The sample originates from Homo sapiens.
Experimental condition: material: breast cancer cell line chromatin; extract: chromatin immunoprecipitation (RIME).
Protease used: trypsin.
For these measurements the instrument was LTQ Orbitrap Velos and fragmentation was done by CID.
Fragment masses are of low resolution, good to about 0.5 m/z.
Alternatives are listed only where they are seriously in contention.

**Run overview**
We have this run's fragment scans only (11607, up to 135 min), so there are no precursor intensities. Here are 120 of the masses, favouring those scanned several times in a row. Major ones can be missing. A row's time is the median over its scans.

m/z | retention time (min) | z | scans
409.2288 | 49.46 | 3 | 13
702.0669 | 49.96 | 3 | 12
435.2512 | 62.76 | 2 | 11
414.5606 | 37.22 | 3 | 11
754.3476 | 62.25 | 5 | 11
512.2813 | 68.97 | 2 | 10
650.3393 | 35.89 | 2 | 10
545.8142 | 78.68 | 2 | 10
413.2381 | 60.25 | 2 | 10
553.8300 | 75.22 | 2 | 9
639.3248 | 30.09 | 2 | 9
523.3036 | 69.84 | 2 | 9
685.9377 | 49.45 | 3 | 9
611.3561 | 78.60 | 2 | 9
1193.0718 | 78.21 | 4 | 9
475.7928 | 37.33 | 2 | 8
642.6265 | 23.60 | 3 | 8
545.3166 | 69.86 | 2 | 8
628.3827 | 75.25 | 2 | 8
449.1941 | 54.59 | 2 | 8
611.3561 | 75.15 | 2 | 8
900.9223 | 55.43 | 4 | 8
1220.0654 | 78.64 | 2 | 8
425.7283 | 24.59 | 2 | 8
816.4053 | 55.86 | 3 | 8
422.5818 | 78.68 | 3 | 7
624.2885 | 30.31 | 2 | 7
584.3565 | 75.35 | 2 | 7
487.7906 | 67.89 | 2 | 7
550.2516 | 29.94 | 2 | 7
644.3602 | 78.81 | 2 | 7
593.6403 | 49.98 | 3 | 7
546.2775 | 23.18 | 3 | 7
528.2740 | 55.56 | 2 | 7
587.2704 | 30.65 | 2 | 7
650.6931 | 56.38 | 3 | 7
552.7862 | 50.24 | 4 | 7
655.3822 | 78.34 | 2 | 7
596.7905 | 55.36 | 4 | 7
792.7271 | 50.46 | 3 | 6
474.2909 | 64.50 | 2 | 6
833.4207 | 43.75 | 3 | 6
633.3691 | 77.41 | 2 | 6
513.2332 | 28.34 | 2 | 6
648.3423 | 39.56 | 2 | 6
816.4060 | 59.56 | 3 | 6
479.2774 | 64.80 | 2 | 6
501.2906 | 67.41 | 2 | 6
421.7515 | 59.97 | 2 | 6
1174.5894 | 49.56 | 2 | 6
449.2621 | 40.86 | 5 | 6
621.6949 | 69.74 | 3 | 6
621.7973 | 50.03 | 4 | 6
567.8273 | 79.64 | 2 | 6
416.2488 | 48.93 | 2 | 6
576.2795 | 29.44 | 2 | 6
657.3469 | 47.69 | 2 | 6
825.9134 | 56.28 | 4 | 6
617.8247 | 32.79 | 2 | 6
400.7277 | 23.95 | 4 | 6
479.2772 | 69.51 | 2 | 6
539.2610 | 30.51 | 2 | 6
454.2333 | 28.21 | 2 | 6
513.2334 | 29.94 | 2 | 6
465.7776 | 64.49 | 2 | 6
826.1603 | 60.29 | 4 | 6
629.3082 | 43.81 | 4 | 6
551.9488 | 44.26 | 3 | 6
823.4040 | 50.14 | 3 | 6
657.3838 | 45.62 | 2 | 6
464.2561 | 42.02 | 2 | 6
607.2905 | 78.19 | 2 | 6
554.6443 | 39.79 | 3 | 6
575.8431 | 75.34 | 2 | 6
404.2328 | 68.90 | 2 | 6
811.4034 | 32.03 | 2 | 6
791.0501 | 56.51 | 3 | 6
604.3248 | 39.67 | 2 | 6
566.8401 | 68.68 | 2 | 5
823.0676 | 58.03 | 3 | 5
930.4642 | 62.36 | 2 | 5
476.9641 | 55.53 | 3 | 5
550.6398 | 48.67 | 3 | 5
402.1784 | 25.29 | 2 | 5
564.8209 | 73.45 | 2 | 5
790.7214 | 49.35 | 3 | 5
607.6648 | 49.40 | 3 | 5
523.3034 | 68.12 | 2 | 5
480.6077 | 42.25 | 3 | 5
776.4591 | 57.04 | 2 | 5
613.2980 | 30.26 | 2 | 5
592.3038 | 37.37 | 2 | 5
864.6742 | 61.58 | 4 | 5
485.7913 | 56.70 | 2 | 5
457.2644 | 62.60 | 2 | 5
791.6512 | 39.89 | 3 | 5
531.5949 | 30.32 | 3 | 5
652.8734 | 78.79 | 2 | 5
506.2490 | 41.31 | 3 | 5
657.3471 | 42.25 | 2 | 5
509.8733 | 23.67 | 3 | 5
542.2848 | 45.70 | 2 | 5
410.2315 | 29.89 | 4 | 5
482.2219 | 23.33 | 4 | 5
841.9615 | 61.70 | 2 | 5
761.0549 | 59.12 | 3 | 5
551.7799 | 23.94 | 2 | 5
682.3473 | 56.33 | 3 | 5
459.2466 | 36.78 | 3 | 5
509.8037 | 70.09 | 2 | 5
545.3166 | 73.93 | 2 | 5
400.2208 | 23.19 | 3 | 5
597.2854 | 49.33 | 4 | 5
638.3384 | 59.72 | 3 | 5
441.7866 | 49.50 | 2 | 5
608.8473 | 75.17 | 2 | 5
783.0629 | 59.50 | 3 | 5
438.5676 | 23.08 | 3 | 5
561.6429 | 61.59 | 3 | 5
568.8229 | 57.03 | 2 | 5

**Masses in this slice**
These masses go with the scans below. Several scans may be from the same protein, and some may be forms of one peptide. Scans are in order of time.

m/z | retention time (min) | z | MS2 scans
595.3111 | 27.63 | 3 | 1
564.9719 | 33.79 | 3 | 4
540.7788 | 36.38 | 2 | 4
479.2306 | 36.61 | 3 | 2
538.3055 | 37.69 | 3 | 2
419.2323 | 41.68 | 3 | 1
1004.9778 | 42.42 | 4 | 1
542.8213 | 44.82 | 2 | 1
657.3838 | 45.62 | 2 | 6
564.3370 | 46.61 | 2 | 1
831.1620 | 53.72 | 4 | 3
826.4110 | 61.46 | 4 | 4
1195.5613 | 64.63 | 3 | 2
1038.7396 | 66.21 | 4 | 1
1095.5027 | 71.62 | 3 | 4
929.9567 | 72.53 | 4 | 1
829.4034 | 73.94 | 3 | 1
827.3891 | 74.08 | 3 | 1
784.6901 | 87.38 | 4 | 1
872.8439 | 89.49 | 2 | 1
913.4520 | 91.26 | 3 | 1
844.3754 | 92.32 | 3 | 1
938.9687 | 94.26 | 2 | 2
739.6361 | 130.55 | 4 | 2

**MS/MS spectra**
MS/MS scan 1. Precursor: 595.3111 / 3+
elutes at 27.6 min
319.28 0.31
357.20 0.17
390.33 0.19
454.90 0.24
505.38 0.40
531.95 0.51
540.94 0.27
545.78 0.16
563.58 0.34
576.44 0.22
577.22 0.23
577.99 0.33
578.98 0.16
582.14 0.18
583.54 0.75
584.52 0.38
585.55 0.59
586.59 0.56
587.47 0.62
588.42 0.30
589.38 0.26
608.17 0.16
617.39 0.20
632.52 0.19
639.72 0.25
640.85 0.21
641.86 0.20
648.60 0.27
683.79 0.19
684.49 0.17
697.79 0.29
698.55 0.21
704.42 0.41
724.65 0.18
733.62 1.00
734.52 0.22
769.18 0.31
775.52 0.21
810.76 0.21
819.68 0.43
Fragment ions: 319.28 y3 | 390.33 y4 | 454.90 b9++ | 505.38 b10++ | 540.94 b11++ | 617.39 y6 or y12++ | 648.60 b13++ | 697.79 b14++ | 704.42 y7 | 733.62 b15++ | 769.18 b16++ | 775.52 y8 | 819.68 b17++
Putative peptide: AALAHSEEVTASQVAATK
How sure: 0.99
From: Plectin (PLEC, Q15149)

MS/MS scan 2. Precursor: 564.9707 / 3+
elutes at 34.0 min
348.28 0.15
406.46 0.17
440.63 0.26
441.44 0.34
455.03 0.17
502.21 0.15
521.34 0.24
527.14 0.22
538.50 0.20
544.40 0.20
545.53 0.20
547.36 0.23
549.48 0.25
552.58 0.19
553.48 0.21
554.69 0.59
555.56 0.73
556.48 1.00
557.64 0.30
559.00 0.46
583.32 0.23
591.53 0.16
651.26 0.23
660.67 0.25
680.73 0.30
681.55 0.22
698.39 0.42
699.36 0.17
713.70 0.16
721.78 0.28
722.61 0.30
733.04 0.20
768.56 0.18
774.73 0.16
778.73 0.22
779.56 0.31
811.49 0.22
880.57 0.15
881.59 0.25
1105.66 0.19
Fragment ions: -
Putative peptide: none found

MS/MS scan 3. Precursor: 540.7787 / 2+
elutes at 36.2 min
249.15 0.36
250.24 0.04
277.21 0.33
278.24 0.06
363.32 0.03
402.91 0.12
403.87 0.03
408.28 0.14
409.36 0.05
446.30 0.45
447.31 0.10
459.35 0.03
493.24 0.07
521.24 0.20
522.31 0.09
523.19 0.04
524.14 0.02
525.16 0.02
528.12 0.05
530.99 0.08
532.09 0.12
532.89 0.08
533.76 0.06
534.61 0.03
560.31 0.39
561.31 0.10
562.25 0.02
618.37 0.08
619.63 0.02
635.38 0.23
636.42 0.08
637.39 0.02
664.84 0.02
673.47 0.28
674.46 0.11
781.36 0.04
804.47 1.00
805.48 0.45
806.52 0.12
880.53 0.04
Fragment ions: 249.15 a2 | 277.21 b2 | 402.91 y7++ | 408.28 b3 | 409.36 b3 isotope | 446.30 y4 | 447.31 y4 isotope | 459.35 y8++ | 521.24 b4 | 522.31 b4 isotope | 532.09 parent-H2O++ | 560.31 y5 | 561.31 y5 isotope | 618.37 b5-NH3 | 635.38 b5 | 636.42 b5 isotope | 673.47 y6 | 674.46 y6 isotope | 804.47 y7 | 805.48 y7 isotope
Putative peptide: YIMLNPSSR
How sure: 0.99
From: DNA topoisomerase 1 (TOP1, P11387)

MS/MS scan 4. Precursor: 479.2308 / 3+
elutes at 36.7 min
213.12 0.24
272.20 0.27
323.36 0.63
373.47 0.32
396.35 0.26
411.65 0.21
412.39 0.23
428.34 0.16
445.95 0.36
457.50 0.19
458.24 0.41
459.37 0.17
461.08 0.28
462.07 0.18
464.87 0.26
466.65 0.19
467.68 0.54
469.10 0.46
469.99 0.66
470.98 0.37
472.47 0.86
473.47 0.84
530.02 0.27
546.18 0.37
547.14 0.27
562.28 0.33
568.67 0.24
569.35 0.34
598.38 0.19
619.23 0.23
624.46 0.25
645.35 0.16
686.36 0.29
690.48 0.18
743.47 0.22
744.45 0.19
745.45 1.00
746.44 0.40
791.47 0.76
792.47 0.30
Fragment ions: 213.12 b2-H2O | 323.36 b6++ | 373.47 b7++ | 396.35 y7++ | 464.87 b9-H2O++ | 645.35 b6 | 690.48 y6 | 791.47 y7 | 792.47 y7 isotope
Putative peptide: DDGSNRTSLIDSR
How sure: 0.55
From: Left-right determination factor 1 (LEFTY1, O75610) (or a close relative), if the peptide is right

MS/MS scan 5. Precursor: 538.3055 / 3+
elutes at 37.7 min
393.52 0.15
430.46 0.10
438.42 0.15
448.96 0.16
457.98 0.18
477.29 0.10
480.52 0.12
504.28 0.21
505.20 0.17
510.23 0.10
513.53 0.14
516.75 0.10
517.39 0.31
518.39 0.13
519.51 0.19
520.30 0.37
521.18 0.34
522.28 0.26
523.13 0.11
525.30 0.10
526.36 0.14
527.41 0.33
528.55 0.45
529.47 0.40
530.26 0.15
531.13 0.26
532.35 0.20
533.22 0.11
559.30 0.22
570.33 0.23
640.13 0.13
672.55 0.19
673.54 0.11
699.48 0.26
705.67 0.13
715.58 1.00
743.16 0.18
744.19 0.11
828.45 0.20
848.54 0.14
Fragment ions: 430.46 y4 | 559.30 y5 | 672.55 y6 | 673.54 y6 isotope | 828.45 y7
Putative peptide: EGNQKVERLEVALK
How sure: 0.90
From: Optineurin (OPTN, Q96CV9)

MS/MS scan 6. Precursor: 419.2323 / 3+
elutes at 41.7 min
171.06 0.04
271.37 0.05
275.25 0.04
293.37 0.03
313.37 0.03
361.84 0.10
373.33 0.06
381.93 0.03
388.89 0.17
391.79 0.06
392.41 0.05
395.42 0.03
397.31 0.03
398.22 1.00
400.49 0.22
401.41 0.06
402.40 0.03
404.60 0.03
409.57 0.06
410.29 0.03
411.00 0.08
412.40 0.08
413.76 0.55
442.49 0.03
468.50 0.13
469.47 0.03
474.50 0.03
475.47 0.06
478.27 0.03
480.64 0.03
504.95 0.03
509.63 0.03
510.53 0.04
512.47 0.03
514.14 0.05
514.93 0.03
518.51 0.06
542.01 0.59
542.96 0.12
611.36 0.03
Fragment ions: 373.33 y3 | 400.49 y7++
Putative peptide: NGPGMLVLTPTR
How sure: 0.50
From: Probable ATP-dependent RNA helicase DDX53 (DDX53, Q86TM3), if the peptide is right

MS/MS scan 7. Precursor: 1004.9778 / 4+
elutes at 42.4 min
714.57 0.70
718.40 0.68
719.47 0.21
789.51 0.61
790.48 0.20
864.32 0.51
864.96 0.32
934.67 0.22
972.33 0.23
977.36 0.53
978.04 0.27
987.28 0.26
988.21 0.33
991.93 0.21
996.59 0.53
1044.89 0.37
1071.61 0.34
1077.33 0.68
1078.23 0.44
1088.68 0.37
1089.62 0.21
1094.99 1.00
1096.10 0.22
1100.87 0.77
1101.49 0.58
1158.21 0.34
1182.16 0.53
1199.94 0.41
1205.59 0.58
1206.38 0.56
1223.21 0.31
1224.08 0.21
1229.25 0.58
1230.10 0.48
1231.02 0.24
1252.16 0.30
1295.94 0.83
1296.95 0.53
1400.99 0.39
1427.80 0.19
Fragment ions: 718.40 y8 | 719.47 y8 isotope | 789.51 y9 | 790.48 y9 isotope | 864.32 b23+++ | 977.36 b26+++ | 987.28 b17++ | 991.93 y30+++ | 996.59 b27+++ | 1044.89 b18++ or b8 | 1088.68 y12 | 1089.62 y12 isotope | 1100.87 b30+++ | 1158.21 y34+++ or b32+++ | 1205.59 b34+++ | 1229.25 b35+++ | 1295.94 b23++ | 1400.99 b25++ | 1427.80 y15
Putative peptide: FREIQQELSSGRNEGQLN(+0.98)GETNTPIEGNQAGDAAASAR
How sure: 0.45
Competing matches: FREIQQELSSGRN(+0.98)EGQLNGETNTPIEGNQAGDAAASAR - 0.10; FREIQQELSSGRNEGQLNGETN(+0.98)TPIEGNQAGDAAASAR - 0.05; FREIQQELSSGRNEGQLNGETNTPIEGN(+0.98)QAGDAAASAR - 0.05
From: Protein SON (SON, P18583), if the peptide is right

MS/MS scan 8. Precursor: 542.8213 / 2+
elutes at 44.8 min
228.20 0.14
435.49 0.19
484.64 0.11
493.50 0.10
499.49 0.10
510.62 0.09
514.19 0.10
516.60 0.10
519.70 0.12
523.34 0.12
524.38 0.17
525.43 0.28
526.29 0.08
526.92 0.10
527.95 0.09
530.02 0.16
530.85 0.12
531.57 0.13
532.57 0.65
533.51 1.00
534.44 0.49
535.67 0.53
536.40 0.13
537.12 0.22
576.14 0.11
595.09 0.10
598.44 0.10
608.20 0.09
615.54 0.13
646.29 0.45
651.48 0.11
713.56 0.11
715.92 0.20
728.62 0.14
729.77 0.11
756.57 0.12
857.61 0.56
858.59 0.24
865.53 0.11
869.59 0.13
Fragment ions: -
Putative peptide: none found

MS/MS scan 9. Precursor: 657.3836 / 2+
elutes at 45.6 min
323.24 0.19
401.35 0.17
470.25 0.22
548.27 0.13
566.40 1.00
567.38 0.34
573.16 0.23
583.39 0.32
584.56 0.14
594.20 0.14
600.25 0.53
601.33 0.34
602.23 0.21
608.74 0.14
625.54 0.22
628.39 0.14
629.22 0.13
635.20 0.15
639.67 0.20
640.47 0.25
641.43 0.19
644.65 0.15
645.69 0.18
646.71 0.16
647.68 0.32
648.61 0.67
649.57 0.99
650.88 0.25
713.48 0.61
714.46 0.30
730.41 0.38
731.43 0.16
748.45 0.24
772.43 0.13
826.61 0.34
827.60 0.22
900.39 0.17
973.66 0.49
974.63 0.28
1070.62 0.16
Fragment ions: 323.24 b3-H2O | 583.39 b6-NH3 or y5-H2O | 600.25 b6 | 648.61 parent-H2O++ | 713.48 b7 | 714.46 y6 | 973.66 y9 | 974.63 y9 isotope
Putative peptide: KLVAMGIPESLR
How sure: 0.90
From: TBC1 domain family member 8 (TBC1D8, O95759)

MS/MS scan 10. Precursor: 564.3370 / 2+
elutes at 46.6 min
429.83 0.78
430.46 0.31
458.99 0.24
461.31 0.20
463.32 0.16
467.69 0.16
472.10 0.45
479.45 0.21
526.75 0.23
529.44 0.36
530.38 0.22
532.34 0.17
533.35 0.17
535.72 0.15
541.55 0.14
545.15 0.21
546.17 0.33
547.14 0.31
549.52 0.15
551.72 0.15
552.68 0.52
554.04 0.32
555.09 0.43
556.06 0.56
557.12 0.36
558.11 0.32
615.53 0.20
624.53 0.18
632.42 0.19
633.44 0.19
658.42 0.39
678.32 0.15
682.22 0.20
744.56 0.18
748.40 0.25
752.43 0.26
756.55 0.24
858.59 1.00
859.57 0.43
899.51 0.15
Fragment ions: 430.46 y4 | 529.44 y5 | 555.09 parent-H2O++
Putative peptide: ILEDQVVAIK
How sure: 0.60
From: Laminin subunit beta-4 (LAMB4, A4D0S4), if the peptide is right

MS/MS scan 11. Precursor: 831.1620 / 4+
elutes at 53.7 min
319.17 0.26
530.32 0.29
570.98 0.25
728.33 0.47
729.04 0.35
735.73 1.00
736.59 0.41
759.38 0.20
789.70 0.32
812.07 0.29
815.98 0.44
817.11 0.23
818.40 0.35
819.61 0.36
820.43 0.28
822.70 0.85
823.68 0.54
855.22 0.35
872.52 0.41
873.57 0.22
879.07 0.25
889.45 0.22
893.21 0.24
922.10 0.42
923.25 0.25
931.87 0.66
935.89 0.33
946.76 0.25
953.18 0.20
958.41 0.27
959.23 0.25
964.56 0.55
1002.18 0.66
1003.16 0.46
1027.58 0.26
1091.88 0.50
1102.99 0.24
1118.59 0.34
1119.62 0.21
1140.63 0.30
Fragment ions: 319.17 b3 | 530.32 y5 | 735.73 y21+++ | 759.38 y7 | 855.22 b24+++ or y24+++ | 872.52 y8 | 873.57 y8 isotope | 931.87 b26+++ | 946.76 y18++ | 958.41 b18++ or y27-H2O+++ | 964.56 y27+++ | 1102.99 y21++ | 1118.59 b10 | 1119.62 b10 isotope
Putative peptide: NGFIQSLKDDPSQSANVLGEAQKLNDSQAPK and a sodium ion in place of a proton (+21.982 Da), position not fixed by the fragments
How sure: 0.40
From: Immunoglobulin G-binding protein A (spa, P38507, Staphylococcus aureus), a common contaminant, if the peptide is right

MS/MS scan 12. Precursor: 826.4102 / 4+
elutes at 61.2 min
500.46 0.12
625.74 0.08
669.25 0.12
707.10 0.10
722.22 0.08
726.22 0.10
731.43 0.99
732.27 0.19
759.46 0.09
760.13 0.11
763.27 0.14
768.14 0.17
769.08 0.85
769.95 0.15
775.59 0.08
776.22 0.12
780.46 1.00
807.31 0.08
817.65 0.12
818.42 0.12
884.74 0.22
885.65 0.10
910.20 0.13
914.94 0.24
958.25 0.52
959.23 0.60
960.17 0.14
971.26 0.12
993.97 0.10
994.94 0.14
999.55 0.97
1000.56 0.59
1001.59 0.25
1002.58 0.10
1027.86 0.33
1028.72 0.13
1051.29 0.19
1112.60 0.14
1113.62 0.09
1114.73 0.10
Fragment ions: 500.46 y8++ | 625.74 y10++ | 731.43 b18+++ | 759.46 b13-H2O++ | 884.74 y14++ | 958.25 y15++ | 959.23 y23+++ | 971.26 b16++ | 993.97 y16++ | 999.55 y8 | 1000.56 y8 isotope | 1027.86 b17++ | 1112.60 y9 | 1113.62 y9 isotope | 1114.73 y18++
Putative peptide: ADNKFNKEQQNAFYEILHLPNLNEEQR
How sure: 0.99
From: Immunoglobulin G-binding protein A (spa, P38507, Staphylococcus aureus), a common contaminant

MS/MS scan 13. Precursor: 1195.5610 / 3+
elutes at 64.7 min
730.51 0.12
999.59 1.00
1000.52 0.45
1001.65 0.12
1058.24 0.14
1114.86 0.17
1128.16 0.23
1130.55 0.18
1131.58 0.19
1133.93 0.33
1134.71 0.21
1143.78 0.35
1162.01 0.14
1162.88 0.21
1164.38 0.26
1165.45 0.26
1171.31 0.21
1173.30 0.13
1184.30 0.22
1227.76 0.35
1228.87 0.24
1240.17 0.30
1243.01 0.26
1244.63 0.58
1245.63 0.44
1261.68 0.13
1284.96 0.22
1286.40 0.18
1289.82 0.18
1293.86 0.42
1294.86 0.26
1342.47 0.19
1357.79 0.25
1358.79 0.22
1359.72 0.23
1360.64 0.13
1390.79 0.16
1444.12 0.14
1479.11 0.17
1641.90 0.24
Fragment ions: 999.59 y8 | 1000.52 y8 isotope | 1058.24 b18++ | 1114.86 b19++ | 1130.55 y9 | 1133.93 y28+++ | 1171.31 b20++ | 1244.63 y10 | 1245.63 y10 isotope | 1261.68 b11 | 1293.86 b22++ | 1342.47 b23++ | 1357.79 y11 | 1358.79 y11 isotope | 1479.11 y24++ | 1641.90 b28++
Putative peptide: ADAQQNKFN(+0.98)KDQQSAFYEILNMPNLNEEQR
How sure: 0.25
Competing matches: ADAQQN(+0.98)KFNKDQQSAFYEILNMPNLNEEQR - 0.15; ADAQQNKFNKDQQ(+0.98)SAFYEILNMPNLNEEQR - 0.15; ADAQQNKFNKDQ(+0.98)QSAFYEILNMPNLNEEQR - 0.10
From: Immunoglobulin G-binding protein A (spa, P38507, Staphylococcus aureus), a common contaminant, if the peptide is right

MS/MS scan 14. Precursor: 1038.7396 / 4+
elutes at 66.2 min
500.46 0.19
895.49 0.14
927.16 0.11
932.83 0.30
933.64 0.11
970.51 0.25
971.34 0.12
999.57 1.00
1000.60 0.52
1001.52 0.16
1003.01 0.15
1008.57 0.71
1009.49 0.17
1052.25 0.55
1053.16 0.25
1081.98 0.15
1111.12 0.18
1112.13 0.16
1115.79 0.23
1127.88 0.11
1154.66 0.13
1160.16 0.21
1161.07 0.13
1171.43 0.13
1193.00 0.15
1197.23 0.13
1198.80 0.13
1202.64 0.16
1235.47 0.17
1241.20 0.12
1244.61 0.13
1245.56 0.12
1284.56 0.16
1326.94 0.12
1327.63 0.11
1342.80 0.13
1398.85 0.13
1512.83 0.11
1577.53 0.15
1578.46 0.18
Fragment ions: 500.46 y8++ | 932.83 b24+++ | 970.51 b25+++ | 999.57 y8 | 1000.60 y8 isotope | 1008.57 b26+++ | 1052.25 b27+++ | 1160.16 b30+++ | 1244.61 y10 | 1245.56 y10 isotope | 1326.94 b34+++ | 1577.53 b27++
Putative peptide: LN(+0.98)ESQAPKADNNFNKEQQNAFYEILNMPNLNEEQR
How sure: 0.10
Competing matches: LNESQAPKADNN(+0.98)FNKEQQNAFYEILNMPNLNEEQR - 0.05; LNESQAPKADNNFN(+0.98)KEQQNAFYEILNMPNLNEEQR - 0.05; LNESQAPKADN(+0.98)NFNKEQQNAFYEILNMPNLNEEQR - 0.05
From: Immunoglobulin G-binding protein A (spa, P38507, Staphylococcus aureus), a common contaminant, if the peptide is right

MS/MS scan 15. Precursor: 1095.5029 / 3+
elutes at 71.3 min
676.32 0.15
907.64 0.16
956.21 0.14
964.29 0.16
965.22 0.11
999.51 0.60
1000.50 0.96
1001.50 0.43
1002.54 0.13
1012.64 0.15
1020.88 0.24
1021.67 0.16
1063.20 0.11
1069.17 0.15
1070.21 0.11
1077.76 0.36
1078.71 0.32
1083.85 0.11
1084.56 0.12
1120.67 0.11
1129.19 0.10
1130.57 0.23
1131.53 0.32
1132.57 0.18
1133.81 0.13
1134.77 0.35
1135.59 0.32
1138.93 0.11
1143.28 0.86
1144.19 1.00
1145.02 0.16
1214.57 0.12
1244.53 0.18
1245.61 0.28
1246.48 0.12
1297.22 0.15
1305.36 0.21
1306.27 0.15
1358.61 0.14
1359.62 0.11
Fragment ions: 676.32 y5 or b6 | 907.64 b15++ | 956.21 y15++ | 964.29 b16++ | 1000.50 y8 | 1001.50 y8 isotope | 1077.76 b18++ | 1131.53 y9 | 1132.57 y9 isotope | 1143.28 b19++ | 1245.61 y10 | 1246.48 y10 isotope | 1305.36 y21++ or b22++ | 1358.61 y11 | 1359.62 y11 isotope
Putative peptide: ADNNFNKEQQNAFYEILNMPNLN(+0.98)EEQR
How sure: 0.40
Competing matches: ADNNFNKEQQNAFYEILNMPN(+0.98)LNEEQR - 0.10; ADNNFNKEQQNAFYEILNMPNLNEEQ(+0.98)R - 0.10; ADNNFNKEQQNAFYEILN(+0.98)MPNLNEEQR - 0.05
From: Immunoglobulin G-binding protein A (spa, P38507, Staphylococcus aureus), a common contaminant, if the peptide is right

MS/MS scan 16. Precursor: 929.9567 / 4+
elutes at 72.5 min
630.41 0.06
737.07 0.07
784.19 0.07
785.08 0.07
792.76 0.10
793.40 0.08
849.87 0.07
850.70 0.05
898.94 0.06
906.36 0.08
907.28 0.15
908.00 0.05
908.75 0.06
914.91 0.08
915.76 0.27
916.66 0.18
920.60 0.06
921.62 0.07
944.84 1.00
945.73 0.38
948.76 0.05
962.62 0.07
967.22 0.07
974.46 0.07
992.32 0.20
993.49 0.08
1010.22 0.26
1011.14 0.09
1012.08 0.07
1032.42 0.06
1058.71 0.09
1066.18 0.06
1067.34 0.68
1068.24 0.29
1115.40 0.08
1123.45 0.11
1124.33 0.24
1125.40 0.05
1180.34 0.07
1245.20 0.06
Fragment ions: 792.76 b13++ or y7 | 849.87 b14++ | 907.28 y8 or b15-NH3++ | 915.76 b15++ | 944.84 y16++ | 1010.22 y17++ | 1067.34 y18++ | 1123.45 y19++ | 1180.34 y20++
Putative peptide: FNKDQQSAFYEILNMPNLNEEQRN(+0.98)GFIQSLK
How sure: 0.45
Competing matches: FNKDQQSAFYEILNMPNLN(+0.98)EEQRNGFIQSLK - 0.10; FNKDQQSAFYEILNMPN(+0.98)LNEEQRNGFIQSLK - 0.10; FNKDQQSAFYEILNMPNLNEEQRNGFIQ(+0.98)SLK - 0.05
From: Immunoglobulin G-binding protein A (spa, P38507, Staphylococcus aureus), a common contaminant, if the peptide is right

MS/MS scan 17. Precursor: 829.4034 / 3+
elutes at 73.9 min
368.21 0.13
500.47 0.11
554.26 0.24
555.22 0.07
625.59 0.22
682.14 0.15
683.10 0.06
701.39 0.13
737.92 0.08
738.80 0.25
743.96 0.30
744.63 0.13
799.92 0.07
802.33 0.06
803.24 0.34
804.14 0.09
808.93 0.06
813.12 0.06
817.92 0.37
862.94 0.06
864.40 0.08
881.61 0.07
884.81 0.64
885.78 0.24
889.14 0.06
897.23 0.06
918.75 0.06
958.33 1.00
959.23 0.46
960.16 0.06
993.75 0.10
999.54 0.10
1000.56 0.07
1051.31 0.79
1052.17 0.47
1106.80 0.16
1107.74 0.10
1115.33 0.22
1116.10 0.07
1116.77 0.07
Fragment ions: 368.21 b3-H2O | 554.26 b5-NH3 | 555.22 b5-NH3 isotope | 625.59 y10++ | 682.14 y11++ | 701.39 y17+++ or b6-NH3 | 738.80 y12++ | 743.96 b12++ or y18+++ | 803.24 y13++ | 864.40 b7-NH3 | 881.61 b7 | 884.81 y14++ | 958.33 y15++ | 993.75 y16++ | 1051.31 y17++ | 1115.33 y18++
Putative peptide: EQQNAFYEILHLPNLN(+0.98)EEQR
How sure: 0.40
Competing matches: EQQNAFYEILHLPN(+0.98)LNEEQR - 0.30; EQQN(+0.98)AFYEILHLPNLNEEQR - 0.10; EQQNAFYEILHLPNLNEEQ(+0.98)R - 0.05
From: Immunoglobulin G-binding protein A (spa, P38507, Staphylococcus aureus), a common contaminant

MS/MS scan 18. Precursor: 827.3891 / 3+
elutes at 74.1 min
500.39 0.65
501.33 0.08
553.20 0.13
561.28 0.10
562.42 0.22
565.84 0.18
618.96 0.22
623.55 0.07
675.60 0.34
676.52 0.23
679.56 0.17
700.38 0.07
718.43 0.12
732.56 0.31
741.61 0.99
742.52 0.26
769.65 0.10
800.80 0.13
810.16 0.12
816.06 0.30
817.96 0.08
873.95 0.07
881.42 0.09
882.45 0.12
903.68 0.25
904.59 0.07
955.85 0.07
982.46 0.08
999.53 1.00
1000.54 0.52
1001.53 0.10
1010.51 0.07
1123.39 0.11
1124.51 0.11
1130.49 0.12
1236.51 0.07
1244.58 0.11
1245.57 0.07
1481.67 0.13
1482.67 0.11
Fragment ions: 500.39 b4 or y8++ | 553.20 b5-H2O | 561.28 y4 | 562.42 b9++ | 565.84 y9++ | 618.96 b10++ | 675.60 y5 or b11++ | 679.56 y11++ | 700.38 b6-H2O | 718.43 b6 | 732.56 b12-H2O++ | 741.61 b12++ | 800.80 y13++ | 881.42 b7 | 903.68 b15++ | 955.85 y15++ | 999.53 y8 | 1000.54 y8 isotope | 1010.51 b8 | 1123.39 b9 | 1130.49 y9 | 1236.51 b10 | 1244.58 y10 | 1245.57 y10 isotope | 1481.67 b12 | 1482.67 b12 isotope
Putative peptide: EQQNAFYEILNMPNLNEEQR
How sure: 0.99
From: Immunoglobulin G-binding protein A (spa, P38507, Staphylococcus aureus), a common contaminant

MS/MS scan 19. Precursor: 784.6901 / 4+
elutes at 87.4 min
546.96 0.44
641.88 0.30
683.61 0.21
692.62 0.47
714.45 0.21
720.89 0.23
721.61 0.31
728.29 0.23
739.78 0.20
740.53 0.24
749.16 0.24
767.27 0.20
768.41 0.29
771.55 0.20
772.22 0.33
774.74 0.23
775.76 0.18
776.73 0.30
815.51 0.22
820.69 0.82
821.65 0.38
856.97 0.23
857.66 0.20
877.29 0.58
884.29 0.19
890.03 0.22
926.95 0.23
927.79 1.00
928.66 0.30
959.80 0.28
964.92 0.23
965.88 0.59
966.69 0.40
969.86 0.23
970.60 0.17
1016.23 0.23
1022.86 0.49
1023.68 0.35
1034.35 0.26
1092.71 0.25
Fragment ions: -
Putative peptide: unidentified

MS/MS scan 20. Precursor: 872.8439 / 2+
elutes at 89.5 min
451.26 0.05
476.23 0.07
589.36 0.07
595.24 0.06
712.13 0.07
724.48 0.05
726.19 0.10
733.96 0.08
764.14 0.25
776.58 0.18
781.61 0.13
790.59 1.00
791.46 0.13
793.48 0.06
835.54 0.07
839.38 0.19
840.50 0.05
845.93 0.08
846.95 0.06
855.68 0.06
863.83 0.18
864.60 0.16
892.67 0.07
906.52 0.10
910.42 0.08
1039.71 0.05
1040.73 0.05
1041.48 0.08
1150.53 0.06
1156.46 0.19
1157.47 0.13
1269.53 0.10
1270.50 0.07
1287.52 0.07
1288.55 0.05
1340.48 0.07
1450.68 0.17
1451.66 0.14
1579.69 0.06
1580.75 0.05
Fragment ions: 476.23 b4 | 589.36 b5 | 595.24 y4 | 724.48 y5 | 790.59 y13-H2O++ or b13++ | 835.54 b7 | 839.38 y6 | 840.50 y6 isotope | 863.83 parent-H2O++ | 906.52 b8 | 910.42 y7 | 1041.48 y8 | 1150.53 b10 | 1156.46 y9 | 1157.47 y9 isotope | 1269.53 y10 | 1270.50 y10 isotope | 1287.52 b11 | 1288.55 b11 isotope | 1340.48 y11 | 1450.68 b12 | 1451.66 b12 isotope
Putative peptide: FAWAIDMADEDYEF plus a sodium ion in place of a proton (+21.982 Da), site not determined
How sure: 0.90
From: DNA topoisomerase 1 (TOP1, P11387)

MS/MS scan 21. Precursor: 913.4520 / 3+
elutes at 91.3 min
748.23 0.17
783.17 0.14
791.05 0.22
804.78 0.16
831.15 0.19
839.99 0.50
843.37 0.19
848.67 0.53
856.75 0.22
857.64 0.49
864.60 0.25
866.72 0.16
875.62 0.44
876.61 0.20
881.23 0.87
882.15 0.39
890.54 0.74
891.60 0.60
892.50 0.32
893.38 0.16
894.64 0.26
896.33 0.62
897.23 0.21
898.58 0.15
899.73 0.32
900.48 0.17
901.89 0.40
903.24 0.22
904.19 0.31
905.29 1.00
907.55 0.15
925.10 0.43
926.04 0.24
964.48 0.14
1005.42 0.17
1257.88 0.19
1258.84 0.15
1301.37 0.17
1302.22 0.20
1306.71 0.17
Fragment ions: -
Putative peptide: no peptide assigned

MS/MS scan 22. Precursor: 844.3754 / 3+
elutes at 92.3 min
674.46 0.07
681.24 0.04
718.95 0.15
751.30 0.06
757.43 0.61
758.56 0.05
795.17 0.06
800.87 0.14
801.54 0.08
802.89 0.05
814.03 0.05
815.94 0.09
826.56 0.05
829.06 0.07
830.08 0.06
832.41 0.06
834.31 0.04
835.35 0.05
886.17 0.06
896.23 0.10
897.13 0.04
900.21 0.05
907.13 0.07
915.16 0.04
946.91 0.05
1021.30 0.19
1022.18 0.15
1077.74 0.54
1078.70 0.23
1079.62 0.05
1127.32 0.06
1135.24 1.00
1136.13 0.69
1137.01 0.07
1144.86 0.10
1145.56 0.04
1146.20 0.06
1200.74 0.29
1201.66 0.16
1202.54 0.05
Fragment ions: -
Putative peptide: unknown

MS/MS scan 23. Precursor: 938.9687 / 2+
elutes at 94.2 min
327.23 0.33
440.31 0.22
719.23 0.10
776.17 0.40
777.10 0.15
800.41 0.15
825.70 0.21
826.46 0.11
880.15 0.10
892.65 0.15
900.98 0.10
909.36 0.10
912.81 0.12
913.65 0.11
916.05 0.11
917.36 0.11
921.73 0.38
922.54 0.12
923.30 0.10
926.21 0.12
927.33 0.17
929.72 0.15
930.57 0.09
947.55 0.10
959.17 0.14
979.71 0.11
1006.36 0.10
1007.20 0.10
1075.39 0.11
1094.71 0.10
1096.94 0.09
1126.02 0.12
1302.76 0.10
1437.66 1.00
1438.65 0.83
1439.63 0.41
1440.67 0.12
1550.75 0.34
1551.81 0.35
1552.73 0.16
Fragment ions: 327.23 b3 | 440.31 b4 | 776.17 y12++ | 800.41 y6 | 825.70 y13++ | 947.55 y7 | 1094.71 y8 | 1437.66 y11 | 1438.65 y11 isotope | 1550.75 y12 | 1551.81 y12 isotope
Putative peptide: NLVLPDMFFSFYDLR
How sure: 0.90
From: Epithelial splicing regulatory protein 2 (ESRP2, Q9H6T0)

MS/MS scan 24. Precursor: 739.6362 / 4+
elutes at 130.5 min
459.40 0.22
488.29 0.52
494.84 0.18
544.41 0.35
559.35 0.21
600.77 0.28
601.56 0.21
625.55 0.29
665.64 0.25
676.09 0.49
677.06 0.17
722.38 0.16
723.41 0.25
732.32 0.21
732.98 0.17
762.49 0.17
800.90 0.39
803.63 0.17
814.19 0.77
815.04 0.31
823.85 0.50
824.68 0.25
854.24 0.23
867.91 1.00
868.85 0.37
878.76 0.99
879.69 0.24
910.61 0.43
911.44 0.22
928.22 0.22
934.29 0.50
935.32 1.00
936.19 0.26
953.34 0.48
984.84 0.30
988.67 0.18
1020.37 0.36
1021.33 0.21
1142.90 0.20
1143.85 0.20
Fragment ions: 488.29 y5 | 559.35 y6 | 625.55 y12++ | 665.64 b14++ | 676.09 y13++ | 732.32 y14++ | 803.63 b16++ | 814.19 y15++ | 854.24 b17++ | 878.76 y16++ | 935.32 y17++ | 984.84 y18++ | 988.67 b11 | 1020.37 y19++ | 1142.90 b22++
Putative peptide: VGAGAPVYMAAVLEYLTAEILELAGNAAR with a sodium ion in place of a proton (+21.982 Da); the site is not settled
How sure: 0.40
From: Histone H2A type 2-A (H2AC18, Q6FI13) (or a close relative), if the peptide is right

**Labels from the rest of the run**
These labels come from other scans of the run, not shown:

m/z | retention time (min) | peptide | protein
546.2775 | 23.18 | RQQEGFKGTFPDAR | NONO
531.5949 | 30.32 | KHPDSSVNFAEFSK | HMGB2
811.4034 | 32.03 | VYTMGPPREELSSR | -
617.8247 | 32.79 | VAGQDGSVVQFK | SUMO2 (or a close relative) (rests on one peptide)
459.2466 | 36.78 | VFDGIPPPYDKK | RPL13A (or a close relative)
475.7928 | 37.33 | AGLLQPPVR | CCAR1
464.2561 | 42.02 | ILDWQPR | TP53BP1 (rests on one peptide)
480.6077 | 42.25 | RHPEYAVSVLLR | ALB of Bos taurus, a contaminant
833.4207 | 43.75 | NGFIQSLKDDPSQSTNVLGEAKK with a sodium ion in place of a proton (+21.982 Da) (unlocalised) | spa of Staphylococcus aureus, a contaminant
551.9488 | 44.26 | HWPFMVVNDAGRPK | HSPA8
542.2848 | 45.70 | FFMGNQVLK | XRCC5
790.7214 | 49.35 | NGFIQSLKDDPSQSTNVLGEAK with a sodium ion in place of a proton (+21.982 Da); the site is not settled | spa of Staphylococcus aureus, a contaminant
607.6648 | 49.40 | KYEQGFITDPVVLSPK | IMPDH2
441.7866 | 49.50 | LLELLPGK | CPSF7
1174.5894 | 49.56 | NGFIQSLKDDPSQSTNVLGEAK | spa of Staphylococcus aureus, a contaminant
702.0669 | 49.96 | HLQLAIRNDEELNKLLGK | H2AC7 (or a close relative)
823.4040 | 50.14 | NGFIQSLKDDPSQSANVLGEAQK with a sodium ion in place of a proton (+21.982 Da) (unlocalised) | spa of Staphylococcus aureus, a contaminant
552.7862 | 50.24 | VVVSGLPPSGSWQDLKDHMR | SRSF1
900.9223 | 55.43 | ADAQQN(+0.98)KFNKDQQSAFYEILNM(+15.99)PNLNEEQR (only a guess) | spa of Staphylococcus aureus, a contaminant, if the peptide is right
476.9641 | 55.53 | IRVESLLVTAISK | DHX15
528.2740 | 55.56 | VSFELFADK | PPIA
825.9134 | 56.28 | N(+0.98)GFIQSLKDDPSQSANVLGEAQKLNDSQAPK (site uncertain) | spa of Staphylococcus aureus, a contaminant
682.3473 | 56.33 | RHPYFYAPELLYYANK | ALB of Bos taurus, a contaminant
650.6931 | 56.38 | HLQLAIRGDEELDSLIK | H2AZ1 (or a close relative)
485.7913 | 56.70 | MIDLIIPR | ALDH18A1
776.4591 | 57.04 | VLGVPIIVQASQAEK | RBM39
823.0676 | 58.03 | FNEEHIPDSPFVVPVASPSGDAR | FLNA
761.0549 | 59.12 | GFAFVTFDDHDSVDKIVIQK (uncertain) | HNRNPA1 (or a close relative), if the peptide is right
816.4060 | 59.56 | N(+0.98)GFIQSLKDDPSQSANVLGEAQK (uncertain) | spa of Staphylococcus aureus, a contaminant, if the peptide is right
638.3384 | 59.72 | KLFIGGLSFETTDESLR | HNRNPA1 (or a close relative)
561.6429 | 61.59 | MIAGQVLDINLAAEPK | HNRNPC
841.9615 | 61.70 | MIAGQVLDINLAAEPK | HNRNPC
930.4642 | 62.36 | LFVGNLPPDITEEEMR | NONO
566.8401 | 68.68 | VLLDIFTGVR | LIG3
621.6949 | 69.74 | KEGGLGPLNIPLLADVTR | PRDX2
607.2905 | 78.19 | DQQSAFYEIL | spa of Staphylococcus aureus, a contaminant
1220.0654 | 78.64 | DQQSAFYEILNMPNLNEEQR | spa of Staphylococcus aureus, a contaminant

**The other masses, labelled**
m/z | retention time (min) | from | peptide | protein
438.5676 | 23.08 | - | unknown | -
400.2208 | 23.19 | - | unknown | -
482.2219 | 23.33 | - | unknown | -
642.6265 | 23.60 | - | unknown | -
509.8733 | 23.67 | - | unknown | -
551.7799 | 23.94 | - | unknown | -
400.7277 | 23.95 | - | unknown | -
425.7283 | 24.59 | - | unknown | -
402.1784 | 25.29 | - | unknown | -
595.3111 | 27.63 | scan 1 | AALAHSEEVTASQVAATK | PLEC
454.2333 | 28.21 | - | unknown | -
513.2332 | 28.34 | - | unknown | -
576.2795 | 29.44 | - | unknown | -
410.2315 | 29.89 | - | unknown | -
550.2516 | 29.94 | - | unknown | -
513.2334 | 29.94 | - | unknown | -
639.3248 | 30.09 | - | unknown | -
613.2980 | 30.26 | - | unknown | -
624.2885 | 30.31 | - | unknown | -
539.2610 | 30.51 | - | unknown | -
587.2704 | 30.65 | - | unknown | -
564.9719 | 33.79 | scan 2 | unknown | -
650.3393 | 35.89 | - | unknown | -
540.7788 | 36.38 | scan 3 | YIMLNPSSR | TOP1
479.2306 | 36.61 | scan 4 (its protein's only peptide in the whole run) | DDGSNRTSLIDSR (uncertain) | LEFTY1 (or a close relative), if the peptide is right (rests on one peptide)
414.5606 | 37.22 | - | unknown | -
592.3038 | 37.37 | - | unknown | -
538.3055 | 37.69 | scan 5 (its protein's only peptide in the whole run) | EGNQKVERLEVALK | OPTN (rests on one peptide)
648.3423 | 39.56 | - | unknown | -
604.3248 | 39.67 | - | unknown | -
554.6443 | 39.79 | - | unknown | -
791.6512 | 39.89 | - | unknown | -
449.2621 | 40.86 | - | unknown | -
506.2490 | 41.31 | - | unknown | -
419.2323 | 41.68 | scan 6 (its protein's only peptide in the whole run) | NGPGMLVLTPTR (uncertain) | DDX53, if the peptide is right (rests on one peptide)
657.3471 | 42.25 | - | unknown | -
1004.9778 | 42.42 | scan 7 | FREIQQELSSGRNEGQLN(+0.98)GETNTPIEGNQAGDAAASAR (only a guess) | SON, if the peptide is right
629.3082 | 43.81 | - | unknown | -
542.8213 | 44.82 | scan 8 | unknown | -
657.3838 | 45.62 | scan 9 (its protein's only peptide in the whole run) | KLVAMGIPESLR | TBC1D8 (rests on one peptide)
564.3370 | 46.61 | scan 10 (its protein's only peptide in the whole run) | ILEDQVVAIK (uncertain) | LAMB4, if the peptide is right (rests on one peptide)
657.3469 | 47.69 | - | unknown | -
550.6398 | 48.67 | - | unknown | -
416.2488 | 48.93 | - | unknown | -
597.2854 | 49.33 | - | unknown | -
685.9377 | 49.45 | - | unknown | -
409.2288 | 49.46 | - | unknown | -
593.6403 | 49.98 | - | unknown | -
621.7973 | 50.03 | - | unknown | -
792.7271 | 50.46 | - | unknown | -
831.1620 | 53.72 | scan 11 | NGFIQSLKDDPSQSANVLGEAQKLNDSQAPK plus a sodium ion in place of a proton (+21.982 Da), site not determined (only a guess) | spa of Staphylococcus aureus, a contaminant, if the peptide is right
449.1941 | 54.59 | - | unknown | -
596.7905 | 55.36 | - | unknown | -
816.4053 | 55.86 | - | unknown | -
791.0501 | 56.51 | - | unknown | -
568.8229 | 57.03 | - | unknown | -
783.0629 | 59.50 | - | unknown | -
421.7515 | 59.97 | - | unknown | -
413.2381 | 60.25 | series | probably a PEG-type polymer or detergent, one of a series with steps of C2H4O | -
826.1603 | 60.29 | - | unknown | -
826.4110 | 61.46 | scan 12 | ADNKFNKEQQNAFYEILHLPNLNEEQR | spa of Staphylococcus aureus, a contaminant
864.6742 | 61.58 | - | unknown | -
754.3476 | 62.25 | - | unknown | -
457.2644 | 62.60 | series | probably a PEG-type polymer or detergent, one of a series with steps of C2H4O | -
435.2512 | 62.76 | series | probably a PEG-type polymer or detergent, one of a series with steps of C2H4O | -
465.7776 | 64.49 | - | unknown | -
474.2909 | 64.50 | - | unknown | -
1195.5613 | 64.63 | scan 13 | ADAQQNKFN(+0.98)KDQQSAFYEILNMPNLNEEQR (only a guess) | spa of Staphylococcus aureus, a contaminant, if the peptide is right
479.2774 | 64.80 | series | probably a PEG-type polymer or detergent, one of a series with steps of C2H4O | -
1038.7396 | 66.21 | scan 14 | LN(+0.98)ESQAPKADNNFNKEQQNAFYEILNMPNLNEEQR (only a guess) | spa of Staphylococcus aureus, a contaminant, if the peptide is right
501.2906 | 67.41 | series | probably a PEG-type polymer or detergent, one of a series with steps of C2H4O | -
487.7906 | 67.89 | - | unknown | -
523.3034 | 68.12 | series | probably a PEG-type polymer or detergent, one of a series with steps of C2H4O | -
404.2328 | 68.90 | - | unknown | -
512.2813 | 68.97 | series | probably a PEG-type polymer or detergent, one of a series with steps of C2H4O | -
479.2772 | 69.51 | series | probably a PEG-type polymer or detergent, one of a series with steps of C2H4O | -
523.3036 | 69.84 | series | probably a PEG-type polymer or detergent, one of a series with steps of C2H4O | -
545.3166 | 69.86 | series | probably a PEG-type polymer or detergent, one of a series with steps of C2H4O | -
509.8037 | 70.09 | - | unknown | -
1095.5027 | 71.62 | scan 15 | ADNNFNKEQQNAFYEILNMPNLN(+0.98)EEQR (only a guess) | spa of Staphylococcus aureus, a contaminant, if the peptide is right
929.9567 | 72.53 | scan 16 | FNKDQQSAFYEILNMPNLNEEQRN(+0.98)GFIQSLK (only a guess) | spa of Staphylococcus aureus, a contaminant, if the peptide is right
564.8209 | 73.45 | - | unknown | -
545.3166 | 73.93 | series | probably a PEG-type polymer or detergent, one of a series with steps of C2H4O | -
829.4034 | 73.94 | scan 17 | EQQNAFYEILHLPNLN(+0.98)EEQR (site uncertain) | spa of Staphylococcus aureus, a contaminant
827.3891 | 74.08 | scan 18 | EQQNAFYEILNMPNLNEEQR | spa of Staphylococcus aureus, a contaminant
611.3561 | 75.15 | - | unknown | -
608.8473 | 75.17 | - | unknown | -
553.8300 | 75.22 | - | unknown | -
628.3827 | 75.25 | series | probably a PEG-type polymer or detergent, one of a series with steps of C2H4O | -
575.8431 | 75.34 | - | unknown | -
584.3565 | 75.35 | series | probably a PEG-type polymer or detergent, one of a series with steps of C2H4O | -
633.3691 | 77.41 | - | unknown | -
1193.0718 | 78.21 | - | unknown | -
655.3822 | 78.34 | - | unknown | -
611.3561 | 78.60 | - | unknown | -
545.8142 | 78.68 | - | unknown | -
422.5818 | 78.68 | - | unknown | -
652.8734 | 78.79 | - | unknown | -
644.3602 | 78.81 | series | probably a PEG-type polymer or detergent, one of a series with steps of C2H4O | -
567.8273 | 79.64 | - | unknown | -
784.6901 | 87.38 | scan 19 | unknown | -
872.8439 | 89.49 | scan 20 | FAWAIDMADEDYEF with a sodium ion in place of a proton (+21.982 Da); the site is not settled | TOP1
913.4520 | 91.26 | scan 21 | unknown | -
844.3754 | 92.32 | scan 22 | unknown | -
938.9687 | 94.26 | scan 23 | NLVLPDMFFSFYDLR | ESRP2
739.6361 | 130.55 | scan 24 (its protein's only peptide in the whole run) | VGAGAPVYMAAVLEYLTAEILELAGNAAR and a sodium ion in place of a proton (+21.982 Da), position not fixed by the fragments (only a guess) | H2AC18 (or a close relative), if the peptide is right (rests on one peptide)

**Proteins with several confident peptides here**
- Scans 3 and 20: 2 peptides of DNA topoisomerase 1 (TOP1, P11387). These scans cover residues 426-434 and 752-765 of its 765 residues.
- Scans 12, 17 and 18: 3 peptides of Immunoglobulin G-binding protein A (spa, P38507, Staphylococcus aureus), a common contaminant. These scans cover residues 161-180 and 212-238 of its 508 residues. Scans 11, 13, 14, 15 and 16 may belong here too.